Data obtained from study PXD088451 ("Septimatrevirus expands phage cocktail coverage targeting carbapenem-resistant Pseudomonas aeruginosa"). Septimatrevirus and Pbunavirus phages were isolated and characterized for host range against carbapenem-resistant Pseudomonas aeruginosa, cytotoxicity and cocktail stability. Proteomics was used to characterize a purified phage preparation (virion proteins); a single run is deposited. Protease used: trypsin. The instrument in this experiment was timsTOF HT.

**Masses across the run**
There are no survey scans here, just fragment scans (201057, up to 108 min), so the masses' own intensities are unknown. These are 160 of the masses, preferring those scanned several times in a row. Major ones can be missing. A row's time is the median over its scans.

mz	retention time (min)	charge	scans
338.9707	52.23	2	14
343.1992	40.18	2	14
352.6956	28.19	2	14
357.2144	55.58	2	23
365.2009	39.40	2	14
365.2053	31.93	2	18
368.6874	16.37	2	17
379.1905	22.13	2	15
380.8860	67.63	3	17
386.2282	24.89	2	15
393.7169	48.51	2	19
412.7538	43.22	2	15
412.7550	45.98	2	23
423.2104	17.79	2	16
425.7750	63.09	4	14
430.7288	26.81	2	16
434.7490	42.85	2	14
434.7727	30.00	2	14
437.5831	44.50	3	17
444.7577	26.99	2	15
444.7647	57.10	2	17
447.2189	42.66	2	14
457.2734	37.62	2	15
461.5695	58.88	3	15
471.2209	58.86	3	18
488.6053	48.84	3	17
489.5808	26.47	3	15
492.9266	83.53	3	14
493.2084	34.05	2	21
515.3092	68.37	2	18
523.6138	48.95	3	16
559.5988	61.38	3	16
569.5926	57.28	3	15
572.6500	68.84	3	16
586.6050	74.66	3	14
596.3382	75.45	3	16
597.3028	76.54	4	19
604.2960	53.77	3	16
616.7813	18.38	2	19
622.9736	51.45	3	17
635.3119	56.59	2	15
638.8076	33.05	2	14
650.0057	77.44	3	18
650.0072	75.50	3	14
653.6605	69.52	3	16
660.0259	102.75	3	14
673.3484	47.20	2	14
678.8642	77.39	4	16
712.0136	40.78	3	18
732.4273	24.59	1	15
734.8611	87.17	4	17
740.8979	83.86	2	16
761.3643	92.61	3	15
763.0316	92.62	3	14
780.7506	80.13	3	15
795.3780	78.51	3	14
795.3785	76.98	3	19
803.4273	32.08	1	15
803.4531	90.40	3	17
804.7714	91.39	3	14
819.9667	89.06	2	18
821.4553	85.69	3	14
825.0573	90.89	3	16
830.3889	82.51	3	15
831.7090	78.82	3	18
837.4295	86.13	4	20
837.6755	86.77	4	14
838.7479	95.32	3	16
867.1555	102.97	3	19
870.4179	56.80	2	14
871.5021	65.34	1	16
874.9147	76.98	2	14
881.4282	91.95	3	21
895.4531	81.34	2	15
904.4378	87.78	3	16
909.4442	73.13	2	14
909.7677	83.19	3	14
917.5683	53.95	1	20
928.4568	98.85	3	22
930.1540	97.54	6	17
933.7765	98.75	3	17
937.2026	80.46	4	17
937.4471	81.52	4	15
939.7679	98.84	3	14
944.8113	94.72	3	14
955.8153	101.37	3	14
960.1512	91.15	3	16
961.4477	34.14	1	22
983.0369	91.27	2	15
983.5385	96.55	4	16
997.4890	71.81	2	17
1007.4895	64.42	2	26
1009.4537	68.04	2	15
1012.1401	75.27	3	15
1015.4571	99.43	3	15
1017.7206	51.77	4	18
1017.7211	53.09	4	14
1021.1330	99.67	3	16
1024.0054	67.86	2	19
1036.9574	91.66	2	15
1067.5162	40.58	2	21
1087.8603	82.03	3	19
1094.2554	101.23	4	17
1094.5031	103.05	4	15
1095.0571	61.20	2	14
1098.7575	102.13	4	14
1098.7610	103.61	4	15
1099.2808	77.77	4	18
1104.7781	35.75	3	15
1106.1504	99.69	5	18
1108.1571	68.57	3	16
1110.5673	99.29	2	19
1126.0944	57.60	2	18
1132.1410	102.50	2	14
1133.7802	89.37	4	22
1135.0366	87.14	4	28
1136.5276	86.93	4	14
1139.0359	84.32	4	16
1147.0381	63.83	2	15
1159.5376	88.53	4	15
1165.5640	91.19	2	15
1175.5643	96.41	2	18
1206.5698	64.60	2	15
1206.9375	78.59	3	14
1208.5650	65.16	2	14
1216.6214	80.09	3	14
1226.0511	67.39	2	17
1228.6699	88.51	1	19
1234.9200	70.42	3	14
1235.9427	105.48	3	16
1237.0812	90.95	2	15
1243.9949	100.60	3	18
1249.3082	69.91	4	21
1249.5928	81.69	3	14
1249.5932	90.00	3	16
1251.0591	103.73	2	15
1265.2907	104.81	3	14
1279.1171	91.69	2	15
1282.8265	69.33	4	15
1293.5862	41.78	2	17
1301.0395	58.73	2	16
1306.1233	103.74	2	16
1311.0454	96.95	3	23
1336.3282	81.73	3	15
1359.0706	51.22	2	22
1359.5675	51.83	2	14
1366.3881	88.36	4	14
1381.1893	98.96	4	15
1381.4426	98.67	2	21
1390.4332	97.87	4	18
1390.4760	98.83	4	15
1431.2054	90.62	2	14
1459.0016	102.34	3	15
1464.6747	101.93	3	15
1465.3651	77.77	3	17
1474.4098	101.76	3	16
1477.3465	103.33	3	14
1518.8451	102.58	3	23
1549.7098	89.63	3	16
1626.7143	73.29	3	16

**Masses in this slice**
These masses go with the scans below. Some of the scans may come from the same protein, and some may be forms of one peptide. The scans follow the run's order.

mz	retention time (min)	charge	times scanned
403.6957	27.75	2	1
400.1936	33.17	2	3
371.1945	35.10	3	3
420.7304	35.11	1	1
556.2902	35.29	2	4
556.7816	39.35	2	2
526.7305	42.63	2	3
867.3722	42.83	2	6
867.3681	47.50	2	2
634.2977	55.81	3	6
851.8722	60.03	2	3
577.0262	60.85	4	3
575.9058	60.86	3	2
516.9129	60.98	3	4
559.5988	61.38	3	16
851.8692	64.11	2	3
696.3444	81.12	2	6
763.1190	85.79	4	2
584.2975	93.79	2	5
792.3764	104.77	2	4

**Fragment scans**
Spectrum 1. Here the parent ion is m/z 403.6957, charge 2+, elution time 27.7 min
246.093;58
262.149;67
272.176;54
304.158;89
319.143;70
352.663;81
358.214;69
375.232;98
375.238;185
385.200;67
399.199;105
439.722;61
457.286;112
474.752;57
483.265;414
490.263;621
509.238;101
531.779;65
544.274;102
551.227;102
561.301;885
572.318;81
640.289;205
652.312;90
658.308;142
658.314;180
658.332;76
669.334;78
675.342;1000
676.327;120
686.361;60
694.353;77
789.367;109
Interpretation: MNADISR (0.99)
From: Cyanophage baseplate Pam3 plug gp18 domain-containing protein (A0A6M4B9Y7, Pseudomonas phage Epa15)
Peak assignments:
b2 246.09
y2 262.15
y3-NH3 358.21
y3 375.24
y4 490.26
y5-NH3 544.27
y5 561.30
y6-NH3 658.31
y6 675.34

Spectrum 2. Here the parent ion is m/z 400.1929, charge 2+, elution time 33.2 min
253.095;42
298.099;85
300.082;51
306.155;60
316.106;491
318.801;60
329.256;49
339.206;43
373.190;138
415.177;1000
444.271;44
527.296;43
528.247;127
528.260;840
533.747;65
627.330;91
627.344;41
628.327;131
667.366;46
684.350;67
Interpretation: DGVIVC[+57.0215]H (0.99)
From: Cyanophage baseplate Pam3 plug gp18 domain-containing protein (A0A6M4B9Y7, Pseudomonas phage Epa15)
Peak assignments:
y2-H2O 298.10
y2 316.11
int. IVC[+57.0215] 373.19
y3 415.18
y4 528.26
y5 627.33
y6 684.35

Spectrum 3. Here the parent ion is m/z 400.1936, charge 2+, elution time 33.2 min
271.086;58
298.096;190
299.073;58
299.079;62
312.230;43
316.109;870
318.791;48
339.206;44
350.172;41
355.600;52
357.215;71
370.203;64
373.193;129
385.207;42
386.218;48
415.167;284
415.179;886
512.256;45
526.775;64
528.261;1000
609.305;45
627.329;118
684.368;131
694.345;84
Same precursor as scan 2 and at about the same time. Shared peaks include scan 2's y2, y3, y4 and y5.
Interpretation: DGVIVC[+57.0215]H (0.98)
From: Cyanophage baseplate Pam3 plug gp18 domain-containing protein (A0A6M4B9Y7, Pseudomonas phage Epa15)
Peak assignments:
y2-H2O 298.10
int. VIV 312.23
y2 316.11
a4 357.22
int. IVC[+57.0215] 373.19
b4 385.21
y3 415.18
y4 528.26
y5 627.33

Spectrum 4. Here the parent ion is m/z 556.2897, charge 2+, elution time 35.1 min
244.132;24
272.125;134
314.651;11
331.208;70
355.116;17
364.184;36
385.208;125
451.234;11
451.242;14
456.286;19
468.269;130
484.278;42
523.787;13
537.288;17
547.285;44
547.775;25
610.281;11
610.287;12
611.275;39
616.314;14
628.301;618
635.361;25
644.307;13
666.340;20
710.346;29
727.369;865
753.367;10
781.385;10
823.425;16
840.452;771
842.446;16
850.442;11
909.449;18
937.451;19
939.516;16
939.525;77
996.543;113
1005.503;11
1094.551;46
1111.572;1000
Relative to scan 3, this peptide measures about 312.19 Da heavier. The peaks in common include scan 3's b4. Moved by the same mass: that scan's y2 to 628.30 (y5 here), y3 to 727.37 (y6 here), y4 to 840.45 (y7 here), y5 to 939.52 (y8 here).
Interpretation: DGVIVC[+57.0215]HGVR (0.99)
From: Cyanophage baseplate Pam3 plug gp18 domain-containing protein (A0A6M4B9Y7, Pseudomonas phage Epa15)
Peak assignments:
a3 244.13
b3 272.13
y5^2+ 314.65
y3 331.21
int. C[+57.0215]HG 355.12
y6^2+ 364.18
b4 385.21
y4-NH3 451.24
y4 468.27
b5 484.28
p-H2O^2+ 547.29
p-NH3^2+ 547.78
y5-NH3 611.28
a6 616.31
y5 628.30
b6 644.31
y6-NH3 710.35
y6 727.37
y7-NH3 823.43
y7 840.45
b9 937.45
y8 939.52
y9 996.54
p 1111.57

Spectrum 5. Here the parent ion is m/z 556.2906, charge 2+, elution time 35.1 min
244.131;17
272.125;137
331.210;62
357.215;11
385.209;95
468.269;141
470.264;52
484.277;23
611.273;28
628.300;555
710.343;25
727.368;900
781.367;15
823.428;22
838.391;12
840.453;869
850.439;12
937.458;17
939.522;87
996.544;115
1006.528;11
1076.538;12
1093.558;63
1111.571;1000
Same precursor as scan 4 and at about the same time. Recurring here: scan 4's b9, y3, y4, y5, y6, y7, y8 and y9.
Interpretation: DGVIVC[+57.0215]HGVR (0.99)
From: Cyanophage baseplate Pam3 plug gp18 domain-containing protein (A0A6M4B9Y7, Pseudomonas phage Epa15)
Peak assignments:
a3 244.13
b3 272.13
y3 331.21
a4 357.22
b4 385.21
y4 468.27
y8^2+ 470.26
b5 484.28
y5-NH3 611.27
y5 628.30
y6-NH3 710.34
y6 727.37
b7 781.37
y7-NH3 823.43
b8 838.39
y7 840.45
b9 937.46
y8 939.52
y9 996.54
p 1111.57

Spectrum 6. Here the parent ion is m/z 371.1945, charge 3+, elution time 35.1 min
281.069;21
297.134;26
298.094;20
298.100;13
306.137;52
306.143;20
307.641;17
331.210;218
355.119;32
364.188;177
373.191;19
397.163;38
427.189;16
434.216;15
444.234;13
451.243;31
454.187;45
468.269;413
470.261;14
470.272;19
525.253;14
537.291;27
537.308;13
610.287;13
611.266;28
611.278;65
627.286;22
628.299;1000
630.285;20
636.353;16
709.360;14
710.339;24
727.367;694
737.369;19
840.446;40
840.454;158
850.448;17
Same neutral mass as scan 4, at another charge and at about the same time. The peaks in common include that scan's y3, y4, y5, y6, y6^2+ and y7.
Interpretation: DGVIVC[+57.0215]HGVR (0.99)
From: Cyanophage baseplate Pam3 plug gp18 domain-containing protein (A0A6M4B9Y7, Pseudomonas phage Epa15)
Peak assignments:
int. C[+57.0215]H 298.10
y5-NH3^2+ 306.14
y3 331.21
int. C[+57.0215]HG 355.12
y6^2+ 364.19
int. IVC[+57.0215] 373.19
int. VC[+57.0215]H 397.16
y4-NH3 451.24
int. VC[+57.0215]HG 454.19
y4 468.27
y8^2+ 470.26
y5 628.30
y6-NH3 710.34
y6 727.37
y7 840.45

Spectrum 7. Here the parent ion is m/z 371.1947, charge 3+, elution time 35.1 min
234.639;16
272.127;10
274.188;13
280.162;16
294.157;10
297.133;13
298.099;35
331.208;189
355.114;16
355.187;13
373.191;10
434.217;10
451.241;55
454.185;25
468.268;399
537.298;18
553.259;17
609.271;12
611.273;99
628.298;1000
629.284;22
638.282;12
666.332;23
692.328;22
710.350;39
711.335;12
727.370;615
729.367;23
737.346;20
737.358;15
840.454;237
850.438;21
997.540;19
The same precursor as scan 6 and at about the same time. Recurring here: scan 6's y3, y4, y5, y6 and y7.
Interpretation: DGVIVC[+57.0215]HGVR (0.99)
From: Cyanophage baseplate Pam3 plug gp18 domain-containing protein (A0A6M4B9Y7, Pseudomonas phage Epa15)
Peak assignments:
y4^2+ 234.64
b3 272.13
y2 274.19
int. HGV 294.16
int. C[+57.0215]H 298.10
y3 331.21
int. IVC[+57.0215] 373.19
y4-NH3 451.24
int. VC[+57.0215]HG 454.19
y4 468.27
y5-NH3 611.27
y5 628.30
y6-NH3 710.35
y6 727.37
y7 840.45

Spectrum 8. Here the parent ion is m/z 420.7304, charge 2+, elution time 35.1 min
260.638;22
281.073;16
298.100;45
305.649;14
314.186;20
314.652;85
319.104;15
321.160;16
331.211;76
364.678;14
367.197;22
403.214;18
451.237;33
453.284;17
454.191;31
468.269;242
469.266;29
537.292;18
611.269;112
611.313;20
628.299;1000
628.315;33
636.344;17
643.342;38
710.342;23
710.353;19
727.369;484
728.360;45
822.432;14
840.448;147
Against scan 6, this peptide measures about 271.12 Da lighter. Shared peaks include that scan's y3, y4, y5 and y6.
Interpretation: IVC[+57.0215]HGVR (0.99)
From: Cyanophage baseplate Pam3 plug gp18 domain-containing protein (A0A6M4B9Y7, Pseudomonas phage Epa15)
Peak assignments:
int. C[+57.0215]H 298.10
y3-NH3 314.19
y5^2+ 314.65
y3 331.21
y4-NH3 451.24
int. VC[+57.0215]HG 454.19
y4 468.27
y5-NH3 611.27
y5 628.30
y6-NH3 710.34
y6 727.37
p 840.45

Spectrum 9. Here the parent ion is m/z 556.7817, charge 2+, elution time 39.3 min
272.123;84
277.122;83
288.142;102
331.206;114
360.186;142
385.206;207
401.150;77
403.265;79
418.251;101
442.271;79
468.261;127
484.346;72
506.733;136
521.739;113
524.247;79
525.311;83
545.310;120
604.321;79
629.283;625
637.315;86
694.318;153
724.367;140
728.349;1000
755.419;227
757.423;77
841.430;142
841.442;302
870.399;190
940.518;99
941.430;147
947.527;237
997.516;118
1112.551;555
Relative to scan 5, the neutral mass is about 0.98 Da heavier. The peaks in common include scan 5's b3 and b4. Shifted by that mass: that scan's y5 to 629.28, y6 to 728.35, y7 to 841.43, y9 to 997.52.
Interpretation: DGVIVC[+57.0215]HGVR[+0.9840] (0.50)
From: Cyanophage baseplate Pam3 plug gp18 domain-containing protein (A0A6M4B9Y7, Pseudomonas phage Epa15), if the peptide is right
Peak assignments:
b3 272.12
b4 385.21
y5 629.28
y6 728.35
y7 841.43
y9 997.52
p 1112.55

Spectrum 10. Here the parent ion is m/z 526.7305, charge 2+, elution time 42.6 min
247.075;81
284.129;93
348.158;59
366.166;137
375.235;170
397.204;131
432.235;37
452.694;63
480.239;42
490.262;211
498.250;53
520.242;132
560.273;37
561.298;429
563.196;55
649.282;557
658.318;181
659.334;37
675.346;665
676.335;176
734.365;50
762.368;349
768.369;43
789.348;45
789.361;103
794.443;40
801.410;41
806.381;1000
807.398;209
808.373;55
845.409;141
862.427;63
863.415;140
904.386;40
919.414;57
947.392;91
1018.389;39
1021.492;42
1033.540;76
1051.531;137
Relative to scan 1, this peptide measures about 246.07 Da heavier. Shared peaks include scan 1's y3, y4, y5 and y6.
Interpretation: DMMNADISR (0.99)
From: Cyanophage baseplate Pam3 plug gp18 domain-containing protein (A0A6M4B9Y7, Pseudomonas phage Epa15)
Peak assignments:
b2 247.08
y3 375.24
y4 490.26
y5 561.30
b5 563.20
y6-NH3 658.32
y6 675.35
y7-NH3 789.36
y7 806.38
y8-H2O 919.41

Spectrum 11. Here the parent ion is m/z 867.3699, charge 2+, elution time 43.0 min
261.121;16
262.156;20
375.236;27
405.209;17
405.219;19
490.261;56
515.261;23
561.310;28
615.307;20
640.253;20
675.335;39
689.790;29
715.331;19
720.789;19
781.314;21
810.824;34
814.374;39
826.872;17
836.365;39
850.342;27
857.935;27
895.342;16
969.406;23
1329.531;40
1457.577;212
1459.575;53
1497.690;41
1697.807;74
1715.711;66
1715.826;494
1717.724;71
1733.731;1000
Interpretation: LYQNMDM[+15.9949]M[+15.9949]NADISR (0.35); alternatively LYQNM[+15.9949]DMM[+15.9949]NADISR (0.35); alternatively LYQNM[+15.9949]DM[+15.9949]MNADISR (0.25)
From: Cyanophage baseplate Pam3 plug gp18 domain-containing protein (A0A6M4B9Y7, Pseudomonas phage Epa15)
Peak assignments (first sequence):
y2 262.16
y3 375.24
b3 405.21
y4 490.26
y6 675.34
y12-NH3^2+ 720.79
y13^2+ 810.82
b7-NH3 895.34
y8 969.41
y11 1329.53
y12 1457.58
p 1733.73

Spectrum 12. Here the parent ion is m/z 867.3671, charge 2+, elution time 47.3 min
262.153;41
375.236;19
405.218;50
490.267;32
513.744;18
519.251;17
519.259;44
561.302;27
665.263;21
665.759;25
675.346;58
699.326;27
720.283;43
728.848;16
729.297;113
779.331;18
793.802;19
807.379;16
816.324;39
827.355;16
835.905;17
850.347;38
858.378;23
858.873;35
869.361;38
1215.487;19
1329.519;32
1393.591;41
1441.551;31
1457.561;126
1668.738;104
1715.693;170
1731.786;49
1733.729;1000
Interpretation: LYQNM[+15.9949]DM[+15.9949]MNADISR (0.40); alternatively LYQNMDM[+15.9949]M[+15.9949]NADISR (0.30); alternatively LYQNM[+15.9949]DMM[+15.9949]NADISR (0.30)
From: Cyanophage baseplate Pam3 plug gp18 domain-containing protein (A0A6M4B9Y7, Pseudomonas phage Epa15)
Peak assignments (first sequence):
y2 262.15
y3 375.24
b3 405.22
y4 490.27
b4 519.26
y5 561.30
y11^2+ 665.26
y11^2+ 13C 665.76
y6 675.35
y12-H2O^2+ 720.28
y12^2+ 729.30
p-H2O^2+ 858.38
p-NH3^2+ 858.87
y10 1215.49
y11 1329.52
y12-CH4SO 1393.59
y12 1457.56
p 1733.73

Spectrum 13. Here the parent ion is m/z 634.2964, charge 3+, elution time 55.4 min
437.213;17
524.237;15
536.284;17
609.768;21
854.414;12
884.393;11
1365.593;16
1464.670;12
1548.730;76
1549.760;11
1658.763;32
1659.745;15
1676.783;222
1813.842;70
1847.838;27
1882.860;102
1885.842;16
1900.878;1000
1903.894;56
Interpretation: SHQYRPDYGNFVFDR (0.99)
From: Cyanophage baseplate Pam3 plug gp18 domain-containing protein (A0A6M4B9Y7, Pseudomonas phage Epa15)
Peak assignments:
y3 437.21
b8^2+ 524.24
y4 536.28
b10^2+ 609.77
y7 854.41
b7 884.39
b11 1365.59
b12 1464.67
y12 1548.73
y13-H2O 1658.76
y13-NH3 1659.75
y13 1676.78
y14 1813.84
p 1900.88

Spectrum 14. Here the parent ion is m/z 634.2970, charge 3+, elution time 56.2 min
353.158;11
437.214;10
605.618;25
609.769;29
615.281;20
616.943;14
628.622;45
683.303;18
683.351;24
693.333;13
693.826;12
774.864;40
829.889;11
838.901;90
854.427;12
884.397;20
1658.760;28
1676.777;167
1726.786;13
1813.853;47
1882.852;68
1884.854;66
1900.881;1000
The same precursor as scan 13. Recurring here: that scan's b7, b10^2+, y3, y7, y13 and y14.
Interpretation: SHQYRPDYGNFVFDR (0.99)
From: Cyanophage baseplate Pam3 plug gp18 domain-containing protein (A0A6M4B9Y7, Pseudomonas phage Epa15)
Peak assignments:
b3 353.16
y3 437.21
b10^2+ 609.77
y10^2+ 615.28
p-NH3^3+ 628.62
b11^2+ 683.30
y5 683.35
y11^2+ 693.33
y12^2+ 774.86
y13-H2O^2+ 829.89
y13^2+ 838.90
y7 854.43
b7 884.40
y13-H2O 1658.76
y13 1676.78
b14 1726.79
y14 1813.85
p 1900.88

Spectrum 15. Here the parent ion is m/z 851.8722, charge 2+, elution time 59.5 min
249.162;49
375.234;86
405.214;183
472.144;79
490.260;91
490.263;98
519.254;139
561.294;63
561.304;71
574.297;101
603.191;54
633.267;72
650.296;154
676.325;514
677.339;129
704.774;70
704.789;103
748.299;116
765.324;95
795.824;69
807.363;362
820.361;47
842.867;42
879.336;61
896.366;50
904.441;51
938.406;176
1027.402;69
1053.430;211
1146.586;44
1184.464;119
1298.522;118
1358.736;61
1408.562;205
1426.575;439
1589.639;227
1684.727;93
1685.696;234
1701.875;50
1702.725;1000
Compared with scan 10, the neutral mass is about 650.28 Da heavier. Recurring here: that scan's y3, y4 and y5.
Interpretation: LYQNMDMMN[+0.9840]ADISR (0.99)
From: Cyanophage baseplate Pam3 plug gp18 domain-containing protein (A0A6M4B9Y7, Pseudomonas phage Epa15)
Peak assignments:
a2 249.16
y3 375.23
b3 405.21
y4 490.26
b4 519.25
y5 561.30
b5-NH3 633.27
b5 650.30
y6 676.33
y12-H2O^2+ 704.79
b6-NH3 748.30
b6 765.32
y7 807.36
p-H2O^2+ 842.87
b7-NH3 879.34
b7 896.37
y8 938.41
b8 1027.40
y9 1053.43
y10 1184.46
y11 1298.52
y12-H2O 1408.56
y12 1426.58
y13 1589.64
p 1702.73

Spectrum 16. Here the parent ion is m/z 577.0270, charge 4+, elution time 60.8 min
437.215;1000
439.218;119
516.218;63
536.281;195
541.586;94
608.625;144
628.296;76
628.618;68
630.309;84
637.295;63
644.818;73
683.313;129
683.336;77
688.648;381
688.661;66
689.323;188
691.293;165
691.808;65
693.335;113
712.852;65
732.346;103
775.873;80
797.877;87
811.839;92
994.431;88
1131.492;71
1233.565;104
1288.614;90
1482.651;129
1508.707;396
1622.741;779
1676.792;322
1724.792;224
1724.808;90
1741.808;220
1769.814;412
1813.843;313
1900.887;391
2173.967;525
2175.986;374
Relative to scan 14, the neutral mass is about 404.21 Da heavier. The peaks in common include that scan's y3, y11^2+, y13 and y14. Moved by the same mass: that scan's b7 to 1288.61 (b10 here).
Interpretation: LQYSHQYRPDYGNFVFDR (0.99)
From: Cyanophage baseplate Pam3 plug gp18 domain-containing protein (A0A6M4B9Y7, Pseudomonas phage Epa15)
Peak assignments:
y3 437.22
y4 536.28
b13^3+ 541.59
b10^2+ 644.82
y16^3+ 688.65
y11^2+ 693.34
b10 1288.61
b12 1508.71
b13 1622.74
y13 1676.79
a14 1741.81
b14 1769.81
y14 1813.84
y15 1900.89
y17-H2O 2173.97

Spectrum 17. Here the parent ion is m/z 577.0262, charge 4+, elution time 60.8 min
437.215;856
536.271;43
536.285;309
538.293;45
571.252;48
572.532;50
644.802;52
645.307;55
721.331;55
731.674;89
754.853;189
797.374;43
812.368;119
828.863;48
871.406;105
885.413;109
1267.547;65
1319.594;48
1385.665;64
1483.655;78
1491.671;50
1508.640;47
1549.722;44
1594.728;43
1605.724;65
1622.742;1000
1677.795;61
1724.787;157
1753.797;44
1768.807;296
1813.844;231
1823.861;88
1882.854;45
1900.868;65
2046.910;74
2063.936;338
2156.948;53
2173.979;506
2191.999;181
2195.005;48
The same precursor as scan 16 and at about the same time. The peaks in common include scan 16's b13, y3, y4, y14 and y15.
Interpretation: LQYSHQYRPDYGNFVFDR (0.99)
From: Cyanophage baseplate Pam3 plug gp18 domain-containing protein (A0A6M4B9Y7, Pseudomonas phage Epa15)
Peak assignments:
y3 437.22
y4 536.29
p-H2O^4+ 572.53
b10^2+ 644.80
b10^2+ 13C 645.31
b12^2+ 754.85
b14^2+ 885.41
y11 1385.67
b12-NH3 1491.67
b13-NH3 1605.72
b13 1622.74
y14 1813.84
y15-H2O 1882.85
y15 1900.87
y16-NH3 2046.91
y16 2063.94
y17-H2O 2173.98
y17 2192.00

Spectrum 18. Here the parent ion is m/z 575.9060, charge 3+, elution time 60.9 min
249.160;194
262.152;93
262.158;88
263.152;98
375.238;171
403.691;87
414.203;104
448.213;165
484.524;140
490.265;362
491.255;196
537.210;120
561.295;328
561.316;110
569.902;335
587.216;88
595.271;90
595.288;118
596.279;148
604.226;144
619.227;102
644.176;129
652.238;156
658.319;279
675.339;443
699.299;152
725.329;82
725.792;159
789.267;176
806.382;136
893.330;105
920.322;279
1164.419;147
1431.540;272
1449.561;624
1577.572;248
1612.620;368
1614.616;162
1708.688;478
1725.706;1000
Relative to scan 15, this peptide measures about 22.97 Da heavier. Shared peaks include that scan's y3, y4 and y5. Shifted by that mass: scan 15's y12 to 1449.56, y13 to 1612.62.
Interpretation: LYQNMDMMNADISR + an aluminium ion in place of three protons (+23.958 Da) (site open) (0.90)
From: Cyanophage baseplate Pam3 plug gp18 domain-containing protein (A0A6M4B9Y7, Pseudomonas phage Epa15)
Peak assignments:
a2 249.16
y2 262.15
y3 375.24
y7^2+ 403.69
y4 490.27
int. YQNM 537.21
y5 561.30
p-H2O^3+ 569.90
y10^2+ 604.23
y11-H2O^2+ 652.24
y6-NH3 658.32
y6 675.34
b6 789.27
y7 806.38
b7 920.32
y12-H2O 1431.54
y12 1449.56
y13 1612.62
p 1725.71

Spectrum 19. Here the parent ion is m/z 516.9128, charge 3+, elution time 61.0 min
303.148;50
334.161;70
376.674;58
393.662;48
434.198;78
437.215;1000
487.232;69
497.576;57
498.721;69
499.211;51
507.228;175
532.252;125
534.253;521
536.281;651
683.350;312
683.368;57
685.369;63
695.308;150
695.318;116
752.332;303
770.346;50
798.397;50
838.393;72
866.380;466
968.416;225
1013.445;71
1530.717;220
Compared with scan 13, the neutral mass is about 352.15 Da lighter. The peaks in common include scan 13's y3 and y4. Shifted by that mass: that scan's b7 to 532.25 (b4 here), b11 to 1013.45 (b8 here).
Interpretation: YRPDYGNFVFDR (0.99)
From: Cyanophage baseplate Pam3 plug gp18 domain-containing protein (A0A6M4B9Y7, Pseudomonas phage Epa15)
Peak assignments:
b2-NH3 303.15
b6^2+ 376.67
y3 437.22
b8-NH3^2+ 498.72
b8^2+ 507.23
b4 532.25
y4 536.28
y5 683.35
b5 695.32
b6 752.33
b7 866.38
b8 1013.45

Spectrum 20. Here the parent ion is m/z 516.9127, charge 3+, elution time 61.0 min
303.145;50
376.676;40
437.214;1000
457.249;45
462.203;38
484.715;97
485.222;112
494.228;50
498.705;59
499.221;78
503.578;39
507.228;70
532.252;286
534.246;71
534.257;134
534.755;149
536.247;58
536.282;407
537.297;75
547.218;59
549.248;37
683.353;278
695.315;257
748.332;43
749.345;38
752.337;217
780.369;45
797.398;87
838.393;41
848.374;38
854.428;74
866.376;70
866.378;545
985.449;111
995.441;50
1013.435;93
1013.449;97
The same precursor as scan 19 and at about the same time. Recurring here: that scan's b6, b6^2+, b7, b8, b8^2+, y3, y4 and y5.
Interpretation: YRPDYGNFVFDR (0.99)
From: Cyanophage baseplate Pam3 plug gp18 domain-containing protein (A0A6M4B9Y7, Pseudomonas phage Epa15)
Peak assignments:
b2-NH3 303.15
b6^2+ 376.68
y3 437.21
b8^2+ 507.23
b4 532.25
y4 536.28
int. PDYGN 547.22
y5 683.35
b5 695.32
b6 752.34
y6-NH3 780.37
y6 797.40
b7-H2O 848.37
b7 866.38
a8 985.45
b8-H2O 995.44
b8 1013.45

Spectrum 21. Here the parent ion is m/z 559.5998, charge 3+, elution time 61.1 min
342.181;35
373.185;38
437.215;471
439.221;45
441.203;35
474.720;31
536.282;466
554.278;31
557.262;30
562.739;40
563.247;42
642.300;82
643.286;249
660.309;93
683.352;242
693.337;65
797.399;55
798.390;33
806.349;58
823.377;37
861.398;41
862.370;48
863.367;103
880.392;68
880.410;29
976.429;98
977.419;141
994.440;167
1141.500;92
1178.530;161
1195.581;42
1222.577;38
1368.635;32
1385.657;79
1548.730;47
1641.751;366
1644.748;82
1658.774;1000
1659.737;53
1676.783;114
Against scan 19, this peptide measures about 128.06 Da heavier. Recurring here: scan 19's y3, y4 and y5. Shifted by that mass: that scan's b4 to 660.31 (b5 here), b5 to 823.38 (b6 here), b6 to 880.39 (b7 here), b7 to 994.44 (b8 here), b8 to 1141.50 (b9 here).
Interpretation: QYRPDYGNFVFDR (0.99)
From: Cyanophage baseplate Pam3 plug gp18 domain-containing protein (A0A6M4B9Y7, Pseudomonas phage Epa15)
Peak assignments:
y5^2+ 342.18
y3 437.22
y4 536.28
b9-NH3^2+ 562.74
b5-H2O 642.30
b5-NH3 643.29
b5 660.31
y5 683.35
y11^2+ 693.34
y6 797.40
b6-NH3 806.35
b6 823.38
b7-H2O 862.37
b7-NH3 863.37
b7 880.39
b8-H2O 976.43
b8-NH3 977.42
b8 994.44
b9 1141.50
b10-H2O 1222.58
y11-NH3 1368.64
y11 1385.66
y12 1548.73
p 1676.78

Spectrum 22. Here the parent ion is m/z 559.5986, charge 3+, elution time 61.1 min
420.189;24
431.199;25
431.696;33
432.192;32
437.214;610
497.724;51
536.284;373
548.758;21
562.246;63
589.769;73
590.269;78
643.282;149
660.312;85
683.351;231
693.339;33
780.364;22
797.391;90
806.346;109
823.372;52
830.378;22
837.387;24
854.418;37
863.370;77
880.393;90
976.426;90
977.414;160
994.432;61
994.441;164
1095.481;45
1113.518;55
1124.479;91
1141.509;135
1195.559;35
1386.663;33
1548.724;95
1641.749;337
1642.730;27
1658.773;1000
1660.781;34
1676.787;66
The same precursor as scan 21 and at about the same time. Shared peaks include scan 21's b8, b9, y3, y4, y5, y6, y11^2+ and y12.
Interpretation: QYRPDYGNFVFDR (0.99)
From: Cyanophage baseplate Pam3 plug gp18 domain-containing protein (A0A6M4B9Y7, Pseudomonas phage Epa15)
Peak assignments:
y3-NH3 420.19
b3-NH3 431.20
b7-H2O^2+ 431.70
b7-NH3^2+ 432.19
y3 437.21
b8^2+ 497.72
y4 536.28
b9-H2O^2+ 562.25
b5-NH3 643.28
b5 660.31
y5 683.35
y11^2+ 693.34
y6-NH3 780.36
y6 797.39
b6-NH3 806.35
b6 823.37
y7-NH3 837.39
y7 854.42
b7-NH3 863.37
b7 880.39
b8-H2O 976.43
b8-NH3 977.41
b8 994.44
a9 1113.52
b9-NH3 1124.48
b9 1141.51
y12 1548.72
p 1676.79

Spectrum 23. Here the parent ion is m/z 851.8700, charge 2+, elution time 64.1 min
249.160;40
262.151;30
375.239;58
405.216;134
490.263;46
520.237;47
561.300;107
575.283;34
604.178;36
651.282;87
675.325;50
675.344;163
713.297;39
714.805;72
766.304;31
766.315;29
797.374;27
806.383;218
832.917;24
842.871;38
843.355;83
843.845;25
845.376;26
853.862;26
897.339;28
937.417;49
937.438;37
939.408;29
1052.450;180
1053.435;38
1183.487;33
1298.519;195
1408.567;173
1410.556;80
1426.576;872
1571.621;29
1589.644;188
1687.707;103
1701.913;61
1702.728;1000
The same precursor as scan 15, but 5 min later. A modification may sit on another residue here, which would move the fragments between the two sites. Recurring here: that scan's b3, y3, y4, y5, y11, y12 and y13.
Interpretation: LYQN[+0.9840]MDMMNADISR (0.99)
From: Cyanophage baseplate Pam3 plug gp18 domain-containing protein (A0A6M4B9Y7, Pseudomonas phage Epa15)
Peak assignments:
a2 249.16
y2 262.15
y3 375.24
b3 405.22
y4 490.26
b4 520.24
y5 561.30
b5 651.28
y6 675.34
b6 766.30
y7 806.38
p-H2O^2+ 842.87
p-NH3^2+ 843.36
b7 897.34
y8 937.42
y9 1052.45
y10 1183.49
y11 1298.52
y12-H2O 1408.57
y12 1426.58
y13-H2O 1571.62
y13 1589.64
p 1702.73

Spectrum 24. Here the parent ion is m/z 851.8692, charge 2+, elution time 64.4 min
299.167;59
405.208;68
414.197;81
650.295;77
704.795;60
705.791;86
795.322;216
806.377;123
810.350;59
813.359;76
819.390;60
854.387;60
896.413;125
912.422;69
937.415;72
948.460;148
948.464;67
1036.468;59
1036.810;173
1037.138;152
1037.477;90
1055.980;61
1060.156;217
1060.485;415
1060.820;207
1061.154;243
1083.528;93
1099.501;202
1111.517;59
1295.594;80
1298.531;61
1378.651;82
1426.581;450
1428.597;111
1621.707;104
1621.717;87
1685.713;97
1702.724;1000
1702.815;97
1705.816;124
The same precursor as scan 23 and at about the same time. Recurring here: that scan's b3, y7, y8, y11 and y12.
Interpretation: LYQN[+0.9840]MDMMNADISR (0.55)
From: Cyanophage baseplate Pam3 plug gp18 domain-containing protein (A0A6M4B9Y7, Pseudomonas phage Epa15), if the peptide is right
Peak assignments:
b3 405.21
y12-H2O^2+ 704.80
y13^2+ 795.32
y7 806.38
y8 937.42
y11 1298.53
y12 1426.58
p 1702.72

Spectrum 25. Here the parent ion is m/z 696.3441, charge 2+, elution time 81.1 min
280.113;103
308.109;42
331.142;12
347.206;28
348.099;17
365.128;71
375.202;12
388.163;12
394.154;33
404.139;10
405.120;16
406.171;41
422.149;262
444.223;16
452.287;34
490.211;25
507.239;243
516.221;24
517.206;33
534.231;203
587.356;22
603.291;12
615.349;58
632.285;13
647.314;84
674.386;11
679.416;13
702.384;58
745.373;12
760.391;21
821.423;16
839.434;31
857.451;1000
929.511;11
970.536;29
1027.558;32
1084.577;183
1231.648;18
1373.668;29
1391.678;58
Interpretation: C[+57.0215]FGGIPLLQYSH (0.99)
From: Cyanophage baseplate Pam3 plug gp18 domain-containing protein (A0A6M4B9Y7, Pseudomonas phage Epa15)
Peak assignments:
a2 280.11
b2 308.11
b3 365.13
int. FGGI 375.20
y3-H2O 388.16
a4 394.15
b4-H2O 404.14
y3 406.17
b4 422.15
int. PLLQ 452.29
y4-H2O 516.22
y4-NH3 517.21
y4 534.23
int. PLLQY 615.35
b6 632.29
y5 647.31
int. PLLQYS 702.38
b7 745.37
y7-H2O 839.43
y7 857.45
y8 970.54
y9 1027.56
y10 1084.58
y11 1231.65
p 1391.68

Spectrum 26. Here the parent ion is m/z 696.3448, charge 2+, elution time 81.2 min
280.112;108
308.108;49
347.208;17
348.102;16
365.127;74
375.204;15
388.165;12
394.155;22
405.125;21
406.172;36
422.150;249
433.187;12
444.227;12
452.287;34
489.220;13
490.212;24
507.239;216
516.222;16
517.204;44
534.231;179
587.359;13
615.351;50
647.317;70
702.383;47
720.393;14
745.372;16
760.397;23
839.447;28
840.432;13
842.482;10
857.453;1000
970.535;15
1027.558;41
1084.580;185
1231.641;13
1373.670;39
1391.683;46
The same precursor as scan 25 and at about the same time. The peaks in common include that scan's y3, y4, y5, y7, y8, y9, y10 and y11.
Interpretation: C[+57.0215]FGGIPLLQYSH (0.99)
From: Cyanophage baseplate Pam3 plug gp18 domain-containing protein (A0A6M4B9Y7, Pseudomonas phage Epa15)
Peak assignments:
a2 280.11
b2 308.11
b3 365.13
int. FGGI 375.20
y3-H2O 388.17
a4 394.16
y3 406.17
b4 422.15
int. PLLQ 452.29
y4-H2O 516.22
y4-NH3 517.20
y4 534.23
int. PLLQY 615.35
y5 647.32
int. PLLQYS 702.38
b7 745.37
y6 760.40
y7-H2O 839.45
y7 857.45
y8 970.54
y9 1027.56
y10 1084.58
y11 1231.64
p 1391.68

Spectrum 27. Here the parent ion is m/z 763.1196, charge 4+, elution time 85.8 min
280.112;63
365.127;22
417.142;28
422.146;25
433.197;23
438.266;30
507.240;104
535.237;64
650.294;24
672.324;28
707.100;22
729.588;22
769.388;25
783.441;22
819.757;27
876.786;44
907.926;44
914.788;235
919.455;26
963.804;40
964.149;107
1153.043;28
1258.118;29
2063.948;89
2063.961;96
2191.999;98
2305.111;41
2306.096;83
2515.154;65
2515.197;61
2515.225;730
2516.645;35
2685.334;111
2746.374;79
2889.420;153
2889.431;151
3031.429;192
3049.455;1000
Compared with scan 26, the neutral mass is about 1657.77 Da heavier. The peaks in common include scan 26's b3 and b4. Shifted by that mass: scan 26's y3 to 2063.95 (y16 here), y4 to 2192.00 (y17 here), y5 to 2305.11 (y18 here), y7 to 2515.23 (y20 here), y9 to 2685.33 (y22 here).
Interpretation: C[+57.0215]FGGIPLLQYSHQYRPDYGNFVFDR (0.90)
From: Cyanophage baseplate Pam3 plug gp18 domain-containing protein (A0A6M4B9Y7, Pseudomonas phage Epa15)
Peak assignments:
a2 280.11
b3 365.13
b4 422.15
a5 507.24
b5 535.24
y21^3+ 876.79
y23^3+ 914.79
y24^3+ 963.80
y18^2+ 1153.04
y20^2+ 1258.12
y16 2063.95
y17 2192.00
y18 2305.11
y18 13C 2306.10
y20 2515.23
y22 2685.33
y24 2889.42
p 3049.46

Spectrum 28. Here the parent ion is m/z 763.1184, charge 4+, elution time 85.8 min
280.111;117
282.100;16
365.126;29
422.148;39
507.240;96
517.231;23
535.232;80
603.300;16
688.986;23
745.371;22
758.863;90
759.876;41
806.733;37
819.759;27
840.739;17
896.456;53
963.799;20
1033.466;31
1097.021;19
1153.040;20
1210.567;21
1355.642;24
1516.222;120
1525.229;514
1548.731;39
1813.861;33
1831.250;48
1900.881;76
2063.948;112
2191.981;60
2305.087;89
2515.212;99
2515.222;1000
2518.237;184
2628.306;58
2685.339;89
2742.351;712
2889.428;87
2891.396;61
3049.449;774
The same precursor as scan 27 and at about the same time. Shared peaks include scan 27's y16, y17, y18, y18^2+, y20, y22, y24 and y24^3+.
Interpretation: C[+57.0215]FGGIPLLQYSHQYRPDYGNFVFDR (0.99)
From: Cyanophage baseplate Pam3 plug gp18 domain-containing protein (A0A6M4B9Y7, Pseudomonas phage Epa15)
Peak assignments:
a2 280.11
b3 365.13
b4 422.15
a5 507.24
b5-H2O 517.23
b5 535.23
b7 745.37
p-NH3^4+ 758.86
y19^3+ 806.73
y24^3+ 963.80
y18^2+ 1153.04
b12-H2O 1355.64
p^2+ 1525.23
y12 1548.73
y14 1813.86
y15 1900.88
y16 2063.95
y17 2191.98
y18 2305.09
y20 2515.21
y21 2628.31
y22 2685.34
y23 2742.35
y24 2889.43
p 3049.45

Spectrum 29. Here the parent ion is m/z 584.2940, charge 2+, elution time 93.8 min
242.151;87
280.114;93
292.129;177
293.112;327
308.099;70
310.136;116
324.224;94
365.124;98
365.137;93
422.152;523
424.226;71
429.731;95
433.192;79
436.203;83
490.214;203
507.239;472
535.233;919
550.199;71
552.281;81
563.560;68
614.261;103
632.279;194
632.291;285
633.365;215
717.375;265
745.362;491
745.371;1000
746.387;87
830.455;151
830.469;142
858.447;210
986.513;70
Relative to scan 25, this peptide measures about 224.10 Da lighter. Recurring here: scan 25's b3, b4, b6 and b7. Moved by the same mass: that scan's y4 to 310.14 (y2 here), y7 to 633.37 (y5 here).
Interpretation: C[+57.0215]FGGIPLLQY (0.90)
From: Cyanophage baseplate Pam3 plug gp18 domain-containing protein (A0A6M4B9Y7, Pseudomonas phage Epa15)
Peak assignments:
int. LQ 242.15
a2 280.11
y2-H2O 292.13
y2-NH3 293.11
y2 310.14
b3 365.12
b4 422.15
a5 507.24
b5 535.23
b6 632.29
y5 633.37
a7 717.38
b7 745.37
a8 830.46
b8 858.45
b9 986.51

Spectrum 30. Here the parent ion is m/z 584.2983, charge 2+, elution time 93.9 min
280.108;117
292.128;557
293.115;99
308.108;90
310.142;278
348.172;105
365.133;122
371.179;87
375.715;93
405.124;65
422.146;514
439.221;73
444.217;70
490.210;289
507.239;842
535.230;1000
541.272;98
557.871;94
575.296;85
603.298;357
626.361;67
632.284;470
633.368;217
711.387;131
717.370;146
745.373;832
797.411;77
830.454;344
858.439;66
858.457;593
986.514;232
The same precursor as scan 29 and at about the same time. Recurring here: scan 29's b4, b5, b6, b7, b8, b9, y2 and y5.
Interpretation: C[+57.0215]FGGIPLLQY (0.99)
From: Cyanophage baseplate Pam3 plug gp18 domain-containing protein (A0A6M4B9Y7, Pseudomonas phage Epa15)
Peak assignments:
a2 280.11
y2-H2O 292.13
y2-NH3 293.12
b2 308.11
y2 310.14
b3 365.13
b4 422.15
a5 507.24
b5 535.23
p-H2O^2+ 575.30
b6 632.28
y5 633.37
b7 745.37
b8 858.46
b9 986.51

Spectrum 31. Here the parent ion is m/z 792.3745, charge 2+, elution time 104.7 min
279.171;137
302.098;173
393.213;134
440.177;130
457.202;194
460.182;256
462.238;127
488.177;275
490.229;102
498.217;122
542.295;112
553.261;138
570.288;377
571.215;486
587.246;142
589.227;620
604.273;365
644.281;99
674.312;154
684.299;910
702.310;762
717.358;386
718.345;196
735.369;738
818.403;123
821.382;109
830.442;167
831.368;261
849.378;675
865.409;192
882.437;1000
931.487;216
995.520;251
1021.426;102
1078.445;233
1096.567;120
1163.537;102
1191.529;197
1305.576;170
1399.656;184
Interpretation: DADWTLFGDGINLF (0.99)
From: Cyanophage baseplate Pam3 plug gp18 domain-containing protein (A0A6M4B9Y7, Pseudomonas phage Epa15)
Peak assignments:
y2 279.17
b3 302.10
y3 393.21
a4 460.18
b4 488.18
b5-H2O 571.22
b5 589.23
a6 674.31
b6-H2O 684.30
b6 702.31
y7-H2O 717.36
y7-NH3 718.35
y7 735.37
a7 821.38
b7-H2O 831.37
b7 849.38
y8-NH3 865.41
y8 882.44
y9 995.52
b9 1021.43
b10 1078.45
y10 1096.57
a11 1163.54
b11 1191.53
b12 1305.58

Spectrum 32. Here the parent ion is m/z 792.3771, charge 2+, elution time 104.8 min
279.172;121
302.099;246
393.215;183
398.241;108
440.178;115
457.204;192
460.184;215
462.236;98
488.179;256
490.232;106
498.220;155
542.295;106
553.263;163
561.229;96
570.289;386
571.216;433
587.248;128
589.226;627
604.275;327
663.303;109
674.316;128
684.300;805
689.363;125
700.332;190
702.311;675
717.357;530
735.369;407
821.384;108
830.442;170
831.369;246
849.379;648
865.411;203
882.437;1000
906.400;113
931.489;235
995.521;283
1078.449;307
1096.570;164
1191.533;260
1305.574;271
Same precursor as scan 31 and at about the same time. The peaks in common include that scan's b11, b12, y2, y3, y7, y8, y9 and y10.
Interpretation: DADWTLFGDGINLF (0.99)
From: Cyanophage baseplate Pam3 plug gp18 domain-containing protein (A0A6M4B9Y7, Pseudomonas phage Epa15)
Peak assignments:
y2 279.17
b3 302.10
y3 393.22
int. GINL 398.24
a4 460.18
b4 488.18
a5 561.23
b5-H2O 571.22
b5 589.23
a6 674.32
b6-H2O 684.30
b6 702.31
y7-H2O 717.36
y7 735.37
a7 821.38
b7-H2O 831.37
b7 849.38
y8-NH3 865.41
y8 882.44
b8 906.40
y9 995.52
b10 1078.45
y10 1096.57
b11 1191.53
b12 1305.57

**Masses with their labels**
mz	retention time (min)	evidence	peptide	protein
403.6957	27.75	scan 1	MNADISR	Cyanophage baseplate Pam3 plug gp18 domain-containing protein (A0A6M4B9Y7)
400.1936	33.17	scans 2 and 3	DGVIVC[+57.0215]H	Cyanophage baseplate Pam3 plug gp18 domain-containing protein (A0A6M4B9Y7)
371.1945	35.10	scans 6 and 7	DGVIVC[+57.0215]HGVR	Cyanophage baseplate Pam3 plug gp18 domain-containing protein (A0A6M4B9Y7)
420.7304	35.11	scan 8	IVC[+57.0215]HGVR	Cyanophage baseplate Pam3 plug gp18 domain-containing protein (A0A6M4B9Y7)
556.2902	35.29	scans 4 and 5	DGVIVC[+57.0215]HGVR	Cyanophage baseplate Pam3 plug gp18 domain-containing protein (A0A6M4B9Y7)
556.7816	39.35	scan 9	DGVIVC[+57.0215]HGVR[+0.9840] (uncertain)	Cyanophage baseplate Pam3 plug gp18 domain-containing protein (A0A6M4B9Y7), if the peptide is right
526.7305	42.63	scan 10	DMMNADISR	Cyanophage baseplate Pam3 plug gp18 domain-containing protein (A0A6M4B9Y7)
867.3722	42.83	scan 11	LYQNMDM[+15.9949]M[+15.9949]NADISR (site uncertain)	Cyanophage baseplate Pam3 plug gp18 domain-containing protein (A0A6M4B9Y7)
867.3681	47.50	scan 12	LYQNM[+15.9949]DM[+15.9949]MNADISR (site uncertain)	Cyanophage baseplate Pam3 plug gp18 domain-containing protein (A0A6M4B9Y7)
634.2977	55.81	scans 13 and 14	SHQYRPDYGNFVFDR	Cyanophage baseplate Pam3 plug gp18 domain-containing protein (A0A6M4B9Y7)
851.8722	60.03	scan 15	LYQNMDMMN[+0.9840]ADISR	Cyanophage baseplate Pam3 plug gp18 domain-containing protein (A0A6M4B9Y7)
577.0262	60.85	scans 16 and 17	LQYSHQYRPDYGNFVFDR	Cyanophage baseplate Pam3 plug gp18 domain-containing protein (A0A6M4B9Y7)
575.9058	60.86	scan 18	LYQNMDMMNADISR with an aluminium ion in place of three protons (+23.958 Da) (unlocalised)	Cyanophage baseplate Pam3 plug gp18 domain-containing protein (A0A6M4B9Y7)
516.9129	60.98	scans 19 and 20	YRPDYGNFVFDR	Cyanophage baseplate Pam3 plug gp18 domain-containing protein (A0A6M4B9Y7)
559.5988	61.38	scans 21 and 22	QYRPDYGNFVFDR	Cyanophage baseplate Pam3 plug gp18 domain-containing protein (A0A6M4B9Y7)
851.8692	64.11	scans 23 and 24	LYQN[+0.9840]MDMMNADISR	Cyanophage baseplate Pam3 plug gp18 domain-containing protein (A0A6M4B9Y7)
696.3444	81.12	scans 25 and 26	C[+57.0215]FGGIPLLQYSH	Cyanophage baseplate Pam3 plug gp18 domain-containing protein (A0A6M4B9Y7)
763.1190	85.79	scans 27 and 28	C[+57.0215]FGGIPLLQYSHQYRPDYGNFVFDR	Cyanophage baseplate Pam3 plug gp18 domain-containing protein (A0A6M4B9Y7)
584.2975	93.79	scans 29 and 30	C[+57.0215]FGGIPLLQY	Cyanophage baseplate Pam3 plug gp18 domain-containing protein (A0A6M4B9Y7)
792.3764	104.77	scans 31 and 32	DADWTLFGDGINLF	Cyanophage baseplate Pam3 plug gp18 domain-containing protein (A0A6M4B9Y7)

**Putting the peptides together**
- Scans 1, 2, 3, 4, 5, 6, 7, 8, 10, 11, 12, 13, 14, 15, 16, 17, 18, 19, 20, 21, 22, 23, 25, 26, 27, 28, 29, 30, 31 and 32: 14 peptides of Cyanophage baseplate Pam3 plug gp18 domain-containing protein (A0A6M4B9Y7, Pseudomonas phage Epa15). These scans cover residues 27-89 of its 107 residues. Scans 9 and 24 may belong here too.